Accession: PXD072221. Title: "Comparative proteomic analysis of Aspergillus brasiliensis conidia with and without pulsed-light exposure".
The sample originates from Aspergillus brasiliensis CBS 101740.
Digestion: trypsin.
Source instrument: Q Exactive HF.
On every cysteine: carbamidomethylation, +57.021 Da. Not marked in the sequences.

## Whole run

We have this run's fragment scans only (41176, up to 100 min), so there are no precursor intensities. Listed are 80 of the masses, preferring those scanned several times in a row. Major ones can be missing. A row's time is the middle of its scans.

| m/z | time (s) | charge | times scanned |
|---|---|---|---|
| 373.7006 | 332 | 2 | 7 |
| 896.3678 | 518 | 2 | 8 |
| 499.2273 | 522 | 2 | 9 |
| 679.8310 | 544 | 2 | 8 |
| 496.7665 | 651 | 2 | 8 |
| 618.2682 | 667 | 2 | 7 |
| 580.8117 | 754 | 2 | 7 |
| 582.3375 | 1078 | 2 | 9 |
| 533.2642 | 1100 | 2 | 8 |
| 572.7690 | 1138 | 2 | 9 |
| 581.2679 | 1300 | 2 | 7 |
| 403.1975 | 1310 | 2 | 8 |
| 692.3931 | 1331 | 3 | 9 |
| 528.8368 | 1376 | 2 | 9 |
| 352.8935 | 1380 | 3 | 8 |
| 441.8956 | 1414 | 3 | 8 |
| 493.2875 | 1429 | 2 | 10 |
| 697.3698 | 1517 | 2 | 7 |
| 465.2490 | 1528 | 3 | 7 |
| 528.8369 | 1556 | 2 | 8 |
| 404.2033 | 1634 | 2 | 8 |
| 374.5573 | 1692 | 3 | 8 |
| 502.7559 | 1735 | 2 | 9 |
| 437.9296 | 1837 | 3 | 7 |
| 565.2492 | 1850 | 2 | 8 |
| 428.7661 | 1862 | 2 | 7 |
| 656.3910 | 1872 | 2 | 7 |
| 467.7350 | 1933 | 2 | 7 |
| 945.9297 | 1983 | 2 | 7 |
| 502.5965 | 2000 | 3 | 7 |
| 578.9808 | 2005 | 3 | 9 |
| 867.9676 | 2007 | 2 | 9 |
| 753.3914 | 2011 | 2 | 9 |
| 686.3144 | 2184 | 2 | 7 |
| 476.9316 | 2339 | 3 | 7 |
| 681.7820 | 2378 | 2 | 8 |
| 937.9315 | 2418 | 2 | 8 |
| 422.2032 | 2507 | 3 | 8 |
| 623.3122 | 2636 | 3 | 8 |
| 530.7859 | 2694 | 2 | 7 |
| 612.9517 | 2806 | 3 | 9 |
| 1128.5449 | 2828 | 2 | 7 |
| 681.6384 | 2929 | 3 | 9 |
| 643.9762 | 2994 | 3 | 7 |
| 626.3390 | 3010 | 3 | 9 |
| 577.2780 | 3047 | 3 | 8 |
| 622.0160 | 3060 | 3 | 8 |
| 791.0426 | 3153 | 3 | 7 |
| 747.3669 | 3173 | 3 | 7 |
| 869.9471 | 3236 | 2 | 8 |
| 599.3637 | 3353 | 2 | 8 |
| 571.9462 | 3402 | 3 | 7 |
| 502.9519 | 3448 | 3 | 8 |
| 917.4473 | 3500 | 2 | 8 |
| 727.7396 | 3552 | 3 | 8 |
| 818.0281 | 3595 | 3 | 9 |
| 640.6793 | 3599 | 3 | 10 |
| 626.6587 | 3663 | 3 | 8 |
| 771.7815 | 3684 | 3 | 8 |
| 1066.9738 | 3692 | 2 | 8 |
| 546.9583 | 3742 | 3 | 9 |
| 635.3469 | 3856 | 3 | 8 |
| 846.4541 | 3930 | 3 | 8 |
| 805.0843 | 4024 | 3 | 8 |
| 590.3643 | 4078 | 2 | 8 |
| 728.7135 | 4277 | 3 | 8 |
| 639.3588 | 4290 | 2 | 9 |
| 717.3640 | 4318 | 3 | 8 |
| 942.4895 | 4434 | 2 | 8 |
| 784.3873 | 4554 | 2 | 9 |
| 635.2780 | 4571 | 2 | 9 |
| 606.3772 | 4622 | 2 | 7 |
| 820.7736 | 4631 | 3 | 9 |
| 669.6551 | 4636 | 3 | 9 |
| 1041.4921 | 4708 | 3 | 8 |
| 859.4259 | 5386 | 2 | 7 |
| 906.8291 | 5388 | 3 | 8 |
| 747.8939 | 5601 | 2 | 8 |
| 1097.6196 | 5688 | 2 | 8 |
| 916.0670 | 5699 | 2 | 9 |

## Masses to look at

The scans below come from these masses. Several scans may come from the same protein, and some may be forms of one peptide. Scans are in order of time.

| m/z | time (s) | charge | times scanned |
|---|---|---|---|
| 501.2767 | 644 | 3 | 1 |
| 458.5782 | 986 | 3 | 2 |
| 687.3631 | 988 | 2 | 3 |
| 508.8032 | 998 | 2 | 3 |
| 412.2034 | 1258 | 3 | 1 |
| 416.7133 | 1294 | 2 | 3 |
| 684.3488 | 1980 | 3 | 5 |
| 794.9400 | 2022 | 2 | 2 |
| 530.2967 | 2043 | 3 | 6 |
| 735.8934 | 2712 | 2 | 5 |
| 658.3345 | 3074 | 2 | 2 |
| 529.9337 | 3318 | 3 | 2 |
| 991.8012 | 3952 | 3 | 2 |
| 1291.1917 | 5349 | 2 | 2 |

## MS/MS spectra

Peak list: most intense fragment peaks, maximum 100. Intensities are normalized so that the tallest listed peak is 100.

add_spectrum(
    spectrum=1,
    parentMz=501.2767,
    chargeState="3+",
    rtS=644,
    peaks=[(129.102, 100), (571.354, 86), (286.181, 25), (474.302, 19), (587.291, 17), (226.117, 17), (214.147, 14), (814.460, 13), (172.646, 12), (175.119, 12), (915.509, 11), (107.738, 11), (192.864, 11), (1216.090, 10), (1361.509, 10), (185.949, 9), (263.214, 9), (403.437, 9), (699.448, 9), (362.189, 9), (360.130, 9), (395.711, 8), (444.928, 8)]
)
Sequences that fit:
* KCQAVTDKPSVIR	very likely, 90%
From: Transketolase (ASPBRDRAFT_194499, A0A1L9UPI5)
Peaks accounted for: {"175.119": "y1", "286.181": "y5^2+", "360.130": "internal CQA", "474.302": "y4", "571.354": "y5", "587.291": "b5", "699.448": "y6"}

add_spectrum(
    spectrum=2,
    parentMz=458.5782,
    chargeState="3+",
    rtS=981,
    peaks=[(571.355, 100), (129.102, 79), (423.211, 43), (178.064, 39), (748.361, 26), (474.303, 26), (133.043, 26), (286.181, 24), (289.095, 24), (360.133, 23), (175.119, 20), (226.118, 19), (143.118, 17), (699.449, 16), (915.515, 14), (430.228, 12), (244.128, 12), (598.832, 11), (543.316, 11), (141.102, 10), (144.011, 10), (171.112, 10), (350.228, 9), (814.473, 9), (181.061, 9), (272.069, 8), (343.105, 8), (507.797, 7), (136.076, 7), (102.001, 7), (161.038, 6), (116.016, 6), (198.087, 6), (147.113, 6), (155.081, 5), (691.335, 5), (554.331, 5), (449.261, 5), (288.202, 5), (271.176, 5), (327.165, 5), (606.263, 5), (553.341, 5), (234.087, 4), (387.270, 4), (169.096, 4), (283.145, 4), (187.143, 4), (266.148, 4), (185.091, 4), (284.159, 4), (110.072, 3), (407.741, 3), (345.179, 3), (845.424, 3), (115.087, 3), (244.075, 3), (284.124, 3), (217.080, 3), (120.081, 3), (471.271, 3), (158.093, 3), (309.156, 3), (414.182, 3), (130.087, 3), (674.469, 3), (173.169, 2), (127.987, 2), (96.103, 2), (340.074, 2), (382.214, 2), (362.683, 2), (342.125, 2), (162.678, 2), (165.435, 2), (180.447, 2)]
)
Against scan 1, the neutral mass is about 128.10 Da lighter. The peaks in common include scan 1's y1, y4, y5, y5^2+ and y6.
Sequences that fit:
* CQAVTDKPSVIR	near certain, 99%
From: Transketolase (ASPBRDRAFT_194499, A0A1L9UPI5)
Peaks accounted for: {"133.043": "a1", "143.118": "internal AV-CO", "158.093": "y1-NH3", "171.112": "internal AV", "175.119": "y1", "185.091": "internal PS", "217.080": "internal TD", "244.128": "internal DK", "266.148": "internal PSV-H2O", "271.176": "y2-NH3", "272.069": "b2-NH3", "284.159": "internal PSV", "286.181": "y5^2+", "288.202": "y2", "289.095": "b2", "342.125": "b3-H2O", "343.105": "b3-NH3", "350.228": "y6^2+", "360.133": "b3", "387.270": "y3", "407.741": "y7^2+", "449.261": "y8-H2O^2+", "474.303": "y4", "507.797": "y9^2+", "543.316": "y10^2+", "553.341": "y5-H2O", "554.331": "y5-NH3", "571.355": "y5", "598.832": "y11-NH3^2+", "699.449": "y6", "814.473": "y7", "915.515": "y8"}

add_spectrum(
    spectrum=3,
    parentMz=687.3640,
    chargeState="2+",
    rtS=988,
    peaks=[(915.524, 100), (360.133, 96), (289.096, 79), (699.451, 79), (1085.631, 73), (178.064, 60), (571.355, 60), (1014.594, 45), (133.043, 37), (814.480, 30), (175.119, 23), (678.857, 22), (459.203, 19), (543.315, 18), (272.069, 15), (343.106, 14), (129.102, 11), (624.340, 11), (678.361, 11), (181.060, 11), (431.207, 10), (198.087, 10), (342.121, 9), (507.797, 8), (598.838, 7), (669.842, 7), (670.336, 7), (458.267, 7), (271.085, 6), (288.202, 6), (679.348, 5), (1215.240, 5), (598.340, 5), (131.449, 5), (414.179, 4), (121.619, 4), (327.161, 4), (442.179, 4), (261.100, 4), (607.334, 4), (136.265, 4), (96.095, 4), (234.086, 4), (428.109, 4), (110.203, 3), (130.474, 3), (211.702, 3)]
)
Same neutral mass as scan 2, at another charge and at about the same time. Recurring here: scan 2's y1, y2, y5, y6, y7, y8, y9^2+ and y10^2+.
Sequences that fit:
* CQAVTDKPSVIR	near certain, 99%
From: Transketolase (ASPBRDRAFT_194499, A0A1L9UPI5)
Peaks accounted for: {"133.043": "a1", "175.119": "y1", "261.100": "a2", "271.085": "b2-H2O", "272.069": "b2-NH3", "288.202": "y2", "289.096": "b2", "342.121": "b3-H2O", "343.106": "b3-NH3", "360.133": "b3", "431.207": "a4", "442.179": "b4-NH3", "458.267": "y8^2+", "459.203": "b4", "507.797": "y9^2+", "543.315": "y10^2+", "571.355": "y5", "598.340": "y11-H2O^2+", "598.838": "y11-NH3^2+", "678.361": "prec-H2O^2+", "699.451": "y6", "814.480": "y7", "915.524": "y8", "1014.594": "y9", "1085.631": "y10"}

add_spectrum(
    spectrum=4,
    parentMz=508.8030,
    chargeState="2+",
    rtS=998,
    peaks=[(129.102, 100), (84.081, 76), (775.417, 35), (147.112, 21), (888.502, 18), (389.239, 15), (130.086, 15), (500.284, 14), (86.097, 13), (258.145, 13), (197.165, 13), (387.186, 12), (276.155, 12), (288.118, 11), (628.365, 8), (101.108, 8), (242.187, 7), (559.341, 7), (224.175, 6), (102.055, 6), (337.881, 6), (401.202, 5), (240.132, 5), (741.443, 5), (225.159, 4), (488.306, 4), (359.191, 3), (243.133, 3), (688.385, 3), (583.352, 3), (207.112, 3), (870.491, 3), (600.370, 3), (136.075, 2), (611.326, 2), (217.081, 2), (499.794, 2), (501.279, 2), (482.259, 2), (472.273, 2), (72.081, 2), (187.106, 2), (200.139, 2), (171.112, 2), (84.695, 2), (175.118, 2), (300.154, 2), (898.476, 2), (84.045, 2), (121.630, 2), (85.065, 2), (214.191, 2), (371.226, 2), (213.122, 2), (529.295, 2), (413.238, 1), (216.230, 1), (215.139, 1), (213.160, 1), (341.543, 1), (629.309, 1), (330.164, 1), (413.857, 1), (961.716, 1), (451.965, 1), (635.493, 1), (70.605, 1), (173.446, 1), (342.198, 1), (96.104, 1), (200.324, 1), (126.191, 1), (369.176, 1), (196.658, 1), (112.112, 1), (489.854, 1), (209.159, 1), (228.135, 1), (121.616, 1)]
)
Sequences that fit:
* KLSEAVLEK	near certain, 99%
From: Transketolase (ASPBRDRAFT_194499, A0A1L9UPI5)
Peaks accounted for: {"72.081": "imm(V)", "84.045": "imm(E-H2O)", "84.081": "imm(K-NH3)", "86.097": "imm(L/I)", "101.108": "a1", "102.055": "imm(E)", "129.102": "y1-H2O", "130.086": "y1-NH3", "147.112": "y1", "171.112": "internal AV", "213.160": "internal VL", "214.191": "a2", "215.139": "internal LE-CO", "217.081": "internal SE", "224.175": "b2-H2O", "225.159": "b2-NH3", "242.187": "b2", "243.133": "internal LE", "258.145": "y2-H2O", "276.155": "y2", "288.118": "internal SEA", "300.154": "internal EAV", "330.164": "internal LSE", "371.226": "b7^2+", "387.186": "internal SEAV", "389.239": "y3", "401.202": "internal LSEA", "413.238": "internal EAVL", "488.306": "y4", "499.794": "prec-H2O^2+", "500.284": "prec-NH3^2+", "529.295": "b5", "559.341": "y5", "600.370": "a6", "628.365": "b6", "688.385": "y6", "741.443": "b7", "775.417": "y7", "870.491": "b8", "888.502": "y8"}

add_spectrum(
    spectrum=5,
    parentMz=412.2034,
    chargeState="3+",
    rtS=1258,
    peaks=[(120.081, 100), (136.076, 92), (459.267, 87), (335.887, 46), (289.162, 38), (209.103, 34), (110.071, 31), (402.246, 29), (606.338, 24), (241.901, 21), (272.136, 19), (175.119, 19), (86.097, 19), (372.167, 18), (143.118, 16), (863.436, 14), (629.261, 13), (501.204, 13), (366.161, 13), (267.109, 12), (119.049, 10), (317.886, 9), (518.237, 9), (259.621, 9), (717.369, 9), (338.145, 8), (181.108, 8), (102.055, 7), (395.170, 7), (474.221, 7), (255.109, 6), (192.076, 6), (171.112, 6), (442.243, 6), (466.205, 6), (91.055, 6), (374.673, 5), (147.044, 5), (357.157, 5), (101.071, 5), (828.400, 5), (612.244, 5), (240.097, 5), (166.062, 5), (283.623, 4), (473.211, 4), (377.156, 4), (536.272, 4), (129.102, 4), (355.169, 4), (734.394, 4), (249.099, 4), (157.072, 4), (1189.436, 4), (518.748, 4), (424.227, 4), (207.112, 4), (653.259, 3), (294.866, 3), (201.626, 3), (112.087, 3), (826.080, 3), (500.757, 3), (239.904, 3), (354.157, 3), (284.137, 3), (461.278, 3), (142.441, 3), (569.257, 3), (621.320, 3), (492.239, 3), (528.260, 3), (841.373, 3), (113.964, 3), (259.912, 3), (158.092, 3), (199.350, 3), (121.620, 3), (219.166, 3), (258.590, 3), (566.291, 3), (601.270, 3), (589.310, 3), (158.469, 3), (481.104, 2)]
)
Sequences that fit:
* YAHEQFGLNR	near certain, 99%
From: Transketolase (ASPBRDRAFT_194499, A0A1L9UPI5)
Peaks accounted for: {"86.097": "imm(L/I)", "101.071": "imm(Q)", "102.055": "imm(E)", "110.071": "imm(H)", "112.087": "imm(R-NH3)", "120.081": "imm(F)", "136.076": "imm(Y)", "143.118": "internal GL-CO", "158.092": "y1-NH3", "171.112": "internal GL", "175.119": "y1", "181.108": "internal AH-CO", "201.626": "y3^2+", "207.112": "a2", "209.103": "internal AH", "249.099": "internal HE-H2O", "267.109": "internal HE", "272.136": "y2-NH3", "289.162": "y2", "338.145": "internal AHE", "354.157": "b3-H2O", "372.167": "b3", "377.156": "internal HEQ-H2O", "395.170": "internal HEQ", "402.246": "y3", "442.243": "y4-NH3", "459.267": "y4", "466.205": "internal AHEQ", "473.211": "a4", "492.239": "y8-NH3^2+", "501.204": "b4", "536.272": "y9^2+", "589.310": "y5-NH3", "606.338": "y5", "612.244": "b5-NH3", "717.369": "y6-NH3", "734.394": "y6", "863.436": "y7"}

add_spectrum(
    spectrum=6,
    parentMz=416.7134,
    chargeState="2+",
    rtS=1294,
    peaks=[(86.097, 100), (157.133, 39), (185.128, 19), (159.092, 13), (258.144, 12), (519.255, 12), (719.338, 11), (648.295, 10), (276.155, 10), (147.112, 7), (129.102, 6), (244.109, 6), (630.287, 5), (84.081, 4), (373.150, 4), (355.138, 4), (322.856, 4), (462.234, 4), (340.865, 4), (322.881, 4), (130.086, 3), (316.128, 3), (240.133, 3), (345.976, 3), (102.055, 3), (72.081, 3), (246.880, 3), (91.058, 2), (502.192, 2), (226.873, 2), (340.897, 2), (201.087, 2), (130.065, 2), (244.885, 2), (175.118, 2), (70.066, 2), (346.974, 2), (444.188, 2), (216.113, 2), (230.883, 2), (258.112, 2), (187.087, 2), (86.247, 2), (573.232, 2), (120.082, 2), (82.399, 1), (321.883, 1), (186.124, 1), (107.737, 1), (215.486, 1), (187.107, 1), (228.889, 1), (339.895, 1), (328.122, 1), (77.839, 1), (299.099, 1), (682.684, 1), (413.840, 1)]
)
Sequences that fit:
* LAEGWEK	near certain, 99%
From: Transketolase (ASPBRDRAFT_194499, A0A1L9UPI5)
Peaks accounted for: {"84.081": "imm(K-NH3)", "86.097": "imm(L/I)", "102.055": "imm(E)", "129.102": "y1-H2O", "130.086": "y1-NH3", "147.112": "y1", "157.133": "a2", "159.092": "imm(W)", "185.128": "b2", "201.087": "internal AE", "216.113": "internal GW-CO", "244.109": "internal GW", "258.144": "y2-H2O", "276.155": "y2", "316.128": "internal WE", "355.138": "internal EGW-H2O", "373.150": "internal EGW", "444.188": "internal AEGW", "462.234": "y3", "502.192": "internal EGWE", "519.255": "y4", "630.287": "y5-H2O", "648.295": "y5", "719.338": "y6"}

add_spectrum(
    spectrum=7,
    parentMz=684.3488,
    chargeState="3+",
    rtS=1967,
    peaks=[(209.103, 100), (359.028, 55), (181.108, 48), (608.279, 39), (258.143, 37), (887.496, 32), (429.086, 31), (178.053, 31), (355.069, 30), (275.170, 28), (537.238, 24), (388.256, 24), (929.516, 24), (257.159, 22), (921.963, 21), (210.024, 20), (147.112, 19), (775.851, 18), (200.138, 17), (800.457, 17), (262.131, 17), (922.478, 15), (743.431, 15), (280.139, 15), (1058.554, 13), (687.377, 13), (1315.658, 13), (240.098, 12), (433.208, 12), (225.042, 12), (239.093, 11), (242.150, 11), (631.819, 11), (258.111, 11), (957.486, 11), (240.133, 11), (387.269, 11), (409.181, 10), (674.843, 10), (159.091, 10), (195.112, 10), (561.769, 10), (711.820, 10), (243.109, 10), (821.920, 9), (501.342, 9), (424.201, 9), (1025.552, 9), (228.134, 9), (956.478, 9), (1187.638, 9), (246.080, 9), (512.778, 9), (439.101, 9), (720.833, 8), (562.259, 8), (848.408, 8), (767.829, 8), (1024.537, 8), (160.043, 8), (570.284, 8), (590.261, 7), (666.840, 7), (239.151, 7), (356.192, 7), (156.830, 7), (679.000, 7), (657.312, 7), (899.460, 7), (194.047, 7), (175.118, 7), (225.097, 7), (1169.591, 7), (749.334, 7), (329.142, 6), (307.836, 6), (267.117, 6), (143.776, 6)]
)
Sequences that fit:
* HAAEGAAKEQEWNQLLQK	near certain, 99%
From: Transketolase (ASPBRDRAFT_194499, A0A1L9UPI5)
Peaks accounted for: {"147.112": "y1", "159.091": "imm(W)", "181.108": "a2", "200.138": "internal AK", "209.103": "b2", "242.150": "internal QL", "243.109": "internal NQ", "257.159": "y2-H2O", "258.143": "y2-NH3", "262.131": "b3-H2O", "275.170": "y2", "280.139": "b3", "329.142": "internal AAEG", "356.192": "internal NQL", "388.256": "y3", "409.181": "b4", "424.201": "b9-H2O^2+", "433.208": "b9^2+", "501.342": "y4", "537.238": "b6", "561.769": "b11^2+", "590.261": "b7-H2O", "608.279": "b7", "711.820": "b13^2+", "743.431": "y6", "775.851": "b14^2+", "821.920": "y14^2+", "921.963": "y16^2+", "929.516": "y7", "957.486": "y17^2+", "1058.554": "y8", "1169.591": "y9-NH3", "1315.658": "y10"}

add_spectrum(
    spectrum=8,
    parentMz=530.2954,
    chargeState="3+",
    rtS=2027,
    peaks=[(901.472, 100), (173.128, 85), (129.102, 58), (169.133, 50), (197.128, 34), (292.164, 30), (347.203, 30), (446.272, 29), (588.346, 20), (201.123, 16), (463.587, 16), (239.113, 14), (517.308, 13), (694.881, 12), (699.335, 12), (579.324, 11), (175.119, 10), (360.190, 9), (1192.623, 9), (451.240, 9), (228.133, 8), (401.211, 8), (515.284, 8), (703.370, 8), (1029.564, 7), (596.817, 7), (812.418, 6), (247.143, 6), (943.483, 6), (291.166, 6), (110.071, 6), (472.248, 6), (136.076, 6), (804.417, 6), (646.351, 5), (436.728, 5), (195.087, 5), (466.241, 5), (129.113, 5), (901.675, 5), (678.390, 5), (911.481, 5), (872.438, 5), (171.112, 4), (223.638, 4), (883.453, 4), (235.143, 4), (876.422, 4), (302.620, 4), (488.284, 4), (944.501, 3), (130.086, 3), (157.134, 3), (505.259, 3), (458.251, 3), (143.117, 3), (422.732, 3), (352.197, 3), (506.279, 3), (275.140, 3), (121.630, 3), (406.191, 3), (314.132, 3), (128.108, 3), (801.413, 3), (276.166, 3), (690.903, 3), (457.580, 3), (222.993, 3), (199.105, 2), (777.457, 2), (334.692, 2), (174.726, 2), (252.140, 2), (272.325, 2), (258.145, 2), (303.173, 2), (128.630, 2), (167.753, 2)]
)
Sequences that fit:
* SLPVYKPTDAAVATR	near certain, 99%
From: Transketolase (ASPBRDRAFT_194499, A0A1L9UPI5)
Peaks accounted for: {"129.113": "imm(R)", "136.076": "imm(Y)", "143.117": "internal AV-CO", "169.133": "internal PV-CO", "171.112": "internal AV", "173.128": "a2", "175.119": "y1", "197.128": "internal PV", "199.105": "internal PT", "201.123": "b2", "223.638": "y4^2+", "276.166": "y2", "292.164": "internal YK", "314.132": "internal PTD", "347.203": "y3", "360.190": "internal PVY", "446.272": "y4", "451.240": "y9^2+", "463.587": "y13^3+", "488.284": "internal PVYK", "506.279": "y10-H2O^2+", "515.284": "y10^2+", "517.308": "y5", "588.346": "y6", "596.817": "y11^2+", "646.351": "y12^2+", "694.881": "y13^2+", "703.370": "y7", "804.417": "y8", "883.453": "y9-H2O", "901.472": "y9", "1029.564": "y10", "1192.623": "y11"}

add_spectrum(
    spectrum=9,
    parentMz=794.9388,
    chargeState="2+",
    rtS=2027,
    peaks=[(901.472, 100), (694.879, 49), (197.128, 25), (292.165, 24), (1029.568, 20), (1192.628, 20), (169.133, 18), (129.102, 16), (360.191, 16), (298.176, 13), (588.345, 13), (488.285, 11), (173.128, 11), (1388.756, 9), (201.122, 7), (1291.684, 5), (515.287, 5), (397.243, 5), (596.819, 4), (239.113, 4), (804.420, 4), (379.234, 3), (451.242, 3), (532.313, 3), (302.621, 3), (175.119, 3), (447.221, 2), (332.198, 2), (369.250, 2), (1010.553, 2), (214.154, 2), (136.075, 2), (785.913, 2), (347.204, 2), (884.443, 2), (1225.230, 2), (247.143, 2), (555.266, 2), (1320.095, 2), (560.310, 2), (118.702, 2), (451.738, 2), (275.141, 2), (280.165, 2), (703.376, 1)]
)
The same neutral mass as scan 8, at another charge and at about the same time. Shared peaks include that scan's y8, y9, y9^2+, y10, y10^2+, y11, y11^2+ and y13^2+.
Sequences that fit:
* SLPVYKPTDAAVATR	near certain, 99%
From: Transketolase (ASPBRDRAFT_194499, A0A1L9UPI5)
Peaks accounted for: {"136.075": "imm(Y)", "169.133": "internal PV-CO", "173.128": "a2", "175.119": "y1", "197.128": "internal PV", "201.122": "b2", "280.165": "b3-H2O", "292.165": "internal YK", "298.176": "b3", "347.204": "y3", "360.191": "internal PVY", "369.250": "a4", "379.234": "b4-H2O", "397.243": "b4", "451.242": "y9^2+", "488.285": "internal PVYK", "515.287": "y10^2+", "532.313": "a5", "560.310": "b5", "588.345": "y6", "596.819": "y11^2+", "694.879": "y13^2+", "703.376": "y7", "804.420": "y8", "884.443": "y9-NH3", "901.472": "y9", "1029.568": "y10", "1192.628": "y11", "1291.684": "y12", "1388.756": "y13"}

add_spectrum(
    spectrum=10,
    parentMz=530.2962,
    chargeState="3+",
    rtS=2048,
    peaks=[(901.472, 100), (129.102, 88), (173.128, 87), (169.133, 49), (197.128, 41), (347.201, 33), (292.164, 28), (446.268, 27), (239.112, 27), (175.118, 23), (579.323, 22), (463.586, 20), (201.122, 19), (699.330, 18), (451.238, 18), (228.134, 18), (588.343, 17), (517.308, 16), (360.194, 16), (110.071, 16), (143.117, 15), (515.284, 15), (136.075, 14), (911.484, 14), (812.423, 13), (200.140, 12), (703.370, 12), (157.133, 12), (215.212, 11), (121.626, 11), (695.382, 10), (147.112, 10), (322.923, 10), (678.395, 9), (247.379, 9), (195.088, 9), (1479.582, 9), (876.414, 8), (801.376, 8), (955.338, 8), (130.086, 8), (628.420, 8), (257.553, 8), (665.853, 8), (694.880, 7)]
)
The same precursor as scan 8 and at about the same time. Shared peaks include that scan's y5, y6, y7, y9, y9^2+, y10^2+, y13^2+ and y13^3+.
Sequences that fit:
* SLPVYKPTDAAVATR	near certain, 99%
From: Transketolase (ASPBRDRAFT_194499, A0A1L9UPI5)
Peaks accounted for: {"136.075": "imm(Y)", "169.133": "internal PV-CO", "173.128": "a2", "175.118": "y1", "197.128": "internal PV", "201.122": "b2", "292.164": "internal YK", "347.201": "y3", "446.268": "y4", "451.238": "y9^2+", "463.586": "y13^3+", "515.284": "y10^2+", "517.308": "y5", "588.343": "y6", "694.880": "y13^2+", "695.382": "y13^2+ 13C", "703.370": "y7", "901.472": "y9"}

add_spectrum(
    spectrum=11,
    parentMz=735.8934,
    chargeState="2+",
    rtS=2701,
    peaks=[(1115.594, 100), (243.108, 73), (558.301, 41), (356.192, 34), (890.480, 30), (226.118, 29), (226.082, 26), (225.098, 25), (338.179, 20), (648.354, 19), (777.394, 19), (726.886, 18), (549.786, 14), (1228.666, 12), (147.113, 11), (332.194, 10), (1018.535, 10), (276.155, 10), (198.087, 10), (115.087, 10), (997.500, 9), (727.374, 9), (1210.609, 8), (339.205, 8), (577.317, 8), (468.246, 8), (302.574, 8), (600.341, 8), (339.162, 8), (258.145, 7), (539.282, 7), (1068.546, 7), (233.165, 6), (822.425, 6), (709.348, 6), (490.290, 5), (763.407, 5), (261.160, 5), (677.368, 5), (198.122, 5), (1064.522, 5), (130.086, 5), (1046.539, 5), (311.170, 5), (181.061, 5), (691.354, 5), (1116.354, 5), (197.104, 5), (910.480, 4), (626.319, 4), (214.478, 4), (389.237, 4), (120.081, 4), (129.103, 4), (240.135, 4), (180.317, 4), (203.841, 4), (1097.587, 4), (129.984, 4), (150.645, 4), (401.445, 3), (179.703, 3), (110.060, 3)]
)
Sequences that fit:
* QNLPQLEASTIEK	near certain, 99%
From: Transketolase (ASPBRDRAFT_194499, A0A1L9UPI5)
Peaks accounted for: {"129.103": "y1-H2O", "130.086": "y1-NH3", "147.113": "y1", "198.122": "internal PQ-CO", "225.098": "b2-H2O", "226.082": "b2-NH3", "226.118": "internal PQ", "243.108": "b2", "258.145": "y2-H2O", "276.155": "y2", "338.179": "b3-H2O", "339.162": "b3-NH3", "339.205": "internal LPQ", "356.192": "b3", "389.237": "y3", "468.246": "internal PQLE", "490.290": "y4", "539.282": "internal PQLEA", "549.786": "y10-NH3^2+", "558.301": "y10^2+", "577.317": "y5", "648.354": "y6", "677.368": "b6-NH3", "726.886": "prec-H2O^2+", "727.374": "prec-NH3^2+", "777.394": "y7", "890.480": "y8", "1018.535": "y9", "1064.522": "b10-H2O", "1097.587": "y10-H2O", "1115.594": "y10", "1228.666": "y11"}

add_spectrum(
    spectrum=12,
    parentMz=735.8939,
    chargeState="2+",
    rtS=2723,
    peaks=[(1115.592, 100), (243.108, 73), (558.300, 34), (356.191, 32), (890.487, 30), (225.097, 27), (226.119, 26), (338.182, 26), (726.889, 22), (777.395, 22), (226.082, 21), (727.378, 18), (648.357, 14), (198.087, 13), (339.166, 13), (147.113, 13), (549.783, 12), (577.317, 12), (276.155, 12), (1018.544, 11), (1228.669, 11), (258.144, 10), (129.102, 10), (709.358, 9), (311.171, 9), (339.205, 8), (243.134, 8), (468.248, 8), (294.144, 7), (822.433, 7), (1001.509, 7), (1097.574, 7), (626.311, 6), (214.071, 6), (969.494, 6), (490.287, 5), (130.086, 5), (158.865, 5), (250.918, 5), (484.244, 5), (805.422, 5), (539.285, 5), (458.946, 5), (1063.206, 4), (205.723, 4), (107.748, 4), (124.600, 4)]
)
The same precursor as scan 11 and at about the same time. Shared peaks include that scan's y5, y6, y7, y8, y9, y10, y10^2+ and y11.
Sequences that fit:
* QNLPQLEASTIEK	near certain, 99%
From: Transketolase (ASPBRDRAFT_194499, A0A1L9UPI5)
Peaks accounted for: {"129.102": "y1-H2O", "130.086": "y1-NH3", "147.113": "y1", "225.097": "b2-H2O", "226.082": "b2-NH3", "226.119": "internal PQ", "243.108": "b2", "243.134": "internal LE", "258.144": "y2-H2O", "276.155": "y2", "338.182": "b3-H2O", "339.166": "b3-NH3", "339.205": "internal LPQ", "356.191": "b3", "468.248": "internal PQLE", "490.287": "y4", "539.285": "internal PQLEA", "549.783": "y10-NH3^2+", "558.300": "y10^2+", "577.317": "y5", "626.311": "internal PQLEAS", "648.357": "y6", "726.889": "prec-H2O^2+", "727.378": "prec-NH3^2+", "777.395": "y7", "805.422": "b7-H2O", "890.487": "y8", "1001.509": "y9-NH3", "1018.544": "y9", "1097.574": "y10-H2O", "1115.592": "y10", "1228.669": "y11"}

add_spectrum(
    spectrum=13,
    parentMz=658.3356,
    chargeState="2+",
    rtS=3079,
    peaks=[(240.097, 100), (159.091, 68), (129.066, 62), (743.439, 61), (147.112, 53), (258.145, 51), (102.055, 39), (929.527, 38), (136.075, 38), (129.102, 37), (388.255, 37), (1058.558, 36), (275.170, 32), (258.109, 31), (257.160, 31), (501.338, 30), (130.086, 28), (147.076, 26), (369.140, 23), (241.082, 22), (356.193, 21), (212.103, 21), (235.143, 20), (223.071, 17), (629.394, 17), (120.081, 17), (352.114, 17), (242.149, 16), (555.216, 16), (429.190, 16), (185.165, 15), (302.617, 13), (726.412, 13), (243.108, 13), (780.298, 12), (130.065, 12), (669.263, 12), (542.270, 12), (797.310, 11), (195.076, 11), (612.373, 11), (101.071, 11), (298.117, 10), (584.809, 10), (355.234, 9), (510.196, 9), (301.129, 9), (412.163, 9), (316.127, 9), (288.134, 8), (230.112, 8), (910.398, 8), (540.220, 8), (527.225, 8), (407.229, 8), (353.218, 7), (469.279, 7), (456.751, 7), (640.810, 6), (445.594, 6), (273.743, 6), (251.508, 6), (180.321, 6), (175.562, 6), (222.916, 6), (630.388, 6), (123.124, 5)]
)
Relative to scan 7, the neutral mass is about 735.37 Da lighter. Recurring here: scan 7's y1, y2, y3, y4, y6, y7 and y8.
Sequences that fit:
* EQEWNQLLQK	near certain, 99%
From: Transketolase (ASPBRDRAFT_194499, A0A1L9UPI5)
Peaks accounted for: {"101.071": "imm(Q)", "102.055": "a1", "129.102": "y1-H2O", "130.086": "y1-NH3", "147.112": "y1", "159.091": "imm(W)", "230.112": "a2", "240.097": "b2-H2O", "241.082": "b2-NH3", "242.149": "internal QL", "243.108": "internal NQ", "257.160": "y2-H2O", "258.109": "b2", "258.145": "y2-NH3", "275.170": "y2", "288.134": "internal EW-CO", "298.117": "internal EW-H2O", "301.129": "internal WN", "316.127": "internal EW", "355.234": "internal QLL", "356.193": "internal NQL", "369.140": "b3-H2O", "388.255": "y3", "429.190": "internal WNQ", "456.751": "y7-NH3^2+", "469.279": "internal NQLL", "501.338": "y4", "542.270": "internal WNQL", "555.216": "b4-H2O", "584.809": "y9-H2O^2+", "612.373": "y5-NH3", "629.394": "y5", "669.263": "b5-H2O", "726.412": "y6-NH3", "743.439": "y6", "797.310": "b6-H2O", "910.398": "b7-H2O", "929.527": "y7", "1058.558": "y8"}

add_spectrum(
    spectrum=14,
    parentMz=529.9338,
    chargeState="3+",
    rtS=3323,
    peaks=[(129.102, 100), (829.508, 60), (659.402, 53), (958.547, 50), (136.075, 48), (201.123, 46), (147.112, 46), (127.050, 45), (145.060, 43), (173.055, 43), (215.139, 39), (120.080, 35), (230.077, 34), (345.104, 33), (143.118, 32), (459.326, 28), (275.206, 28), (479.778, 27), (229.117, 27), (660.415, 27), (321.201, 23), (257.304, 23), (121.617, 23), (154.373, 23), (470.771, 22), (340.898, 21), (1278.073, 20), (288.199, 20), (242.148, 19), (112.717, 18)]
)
Sequences that fit:
* DGDNDLEGIEAAIKK	near certain, 99%
From: Transketolase (ASPBRDRAFT_194499, A0A1L9UPI5)
Peaks accounted for: {"129.102": "y1-H2O", "145.060": "a2", "147.112": "y1", "173.055": "b2", "201.123": "internal DL-CO", "229.117": "internal DL", "230.077": "internal DN", "275.206": "y2", "321.201": "y6-H2O^2+", "345.104": "internal DND", "459.326": "y4", "470.771": "y9-H2O^2+", "479.778": "y9^2+", "659.402": "y6", "829.508": "y8", "958.547": "y9"}

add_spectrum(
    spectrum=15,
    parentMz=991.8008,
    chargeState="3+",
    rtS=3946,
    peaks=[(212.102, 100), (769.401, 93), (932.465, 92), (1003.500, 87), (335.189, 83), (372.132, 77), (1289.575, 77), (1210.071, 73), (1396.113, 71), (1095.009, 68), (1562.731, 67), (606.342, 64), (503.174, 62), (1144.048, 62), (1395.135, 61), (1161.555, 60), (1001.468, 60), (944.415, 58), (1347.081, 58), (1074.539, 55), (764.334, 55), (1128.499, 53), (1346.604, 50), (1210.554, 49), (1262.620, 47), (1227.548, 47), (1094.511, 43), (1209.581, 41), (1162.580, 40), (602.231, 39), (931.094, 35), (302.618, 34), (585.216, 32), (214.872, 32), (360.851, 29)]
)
Sequences that fit:
* ALPNCMVWRPADGNETSAAYYSALTSK	near certain, 99%
From: Transketolase (ASPBRDRAFT_194499, A0A1L9UPI5)
Peaks accounted for: {"212.102": "internal PN", "335.189": "y3", "372.132": "internal PNC", "503.174": "internal PNCM", "606.342": "y6", "769.401": "y7", "932.465": "y8", "1001.468": "y19^2+", "1003.500": "y9", "1074.539": "y10", "1094.511": "y20^2+", "1095.009": "y20^2+ 13C", "1144.048": "y21^2+", "1161.555": "y11", "1209.581": "y22^2+", "1262.620": "y12", "1289.575": "y23^2+", "1346.604": "y24^2+", "1395.135": "y25^2+", "1562.731": "y15"}

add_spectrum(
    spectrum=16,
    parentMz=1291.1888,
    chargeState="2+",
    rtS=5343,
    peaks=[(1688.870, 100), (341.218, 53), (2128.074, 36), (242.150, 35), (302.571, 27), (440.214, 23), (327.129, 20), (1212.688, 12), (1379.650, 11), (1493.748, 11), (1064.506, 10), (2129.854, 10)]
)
Sequences that fit:
* LQVLPDNIPVLSVEALTTMGWER	very likely, 90%
From: Transketolase (ASPBRDRAFT_194499, A0A1L9UPI5)
Peaks accounted for: {"242.150": "b2", "327.129": "internal PDN", "341.218": "b3", "440.214": "internal LPDN", "1064.506": "y9", "1379.650": "y12", "1688.870": "y15", "2128.074": "y19"}

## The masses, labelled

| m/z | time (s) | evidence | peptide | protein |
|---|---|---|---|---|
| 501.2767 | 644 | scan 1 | KCQAVTDKPSVIR | Transketolase (A0A1L9UPI5) |
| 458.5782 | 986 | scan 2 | CQAVTDKPSVIR | Transketolase (A0A1L9UPI5) |
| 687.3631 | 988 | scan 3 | CQAVTDKPSVIR | Transketolase (A0A1L9UPI5) |
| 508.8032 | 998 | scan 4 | KLSEAVLEK | Transketolase (A0A1L9UPI5) |
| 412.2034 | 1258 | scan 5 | YAHEQFGLNR | Transketolase (A0A1L9UPI5) |
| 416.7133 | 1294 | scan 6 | LAEGWEK | Transketolase (A0A1L9UPI5) |
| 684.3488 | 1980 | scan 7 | HAAEGAAKEQEWNQLLQK | Transketolase (A0A1L9UPI5) |
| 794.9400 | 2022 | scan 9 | SLPVYKPTDAAVATR | Transketolase (A0A1L9UPI5) |
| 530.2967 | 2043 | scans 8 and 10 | SLPVYKPTDAAVATR | Transketolase (A0A1L9UPI5) |
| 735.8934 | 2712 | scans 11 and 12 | QNLPQLEASTIEK | Transketolase (A0A1L9UPI5) |
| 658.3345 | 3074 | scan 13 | EQEWNQLLQK | Transketolase (A0A1L9UPI5) |
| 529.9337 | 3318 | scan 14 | DGDNDLEGIEAAIKK | Transketolase (A0A1L9UPI5) |
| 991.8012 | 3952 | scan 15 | ALPNCMVWRPADGNETSAAYYSALTSK | Transketolase (A0A1L9UPI5) |
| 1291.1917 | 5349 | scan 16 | LQVLPDNIPVLSVEALTTMGWER | Transketolase (A0A1L9UPI5) |

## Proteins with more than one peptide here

- Scans 1, 2, 3, 4, 5, 6, 7, 8, 9, 10, 11, 12, 13, 14, 15 and 16: 12 peptides of Transketolase (ASPBRDRAFT_194499, A0A1L9UPI5). These scans cover residues 220-246, 301-318, 338-368, 491-517, 528-540 and 603-635 of its 684 residues.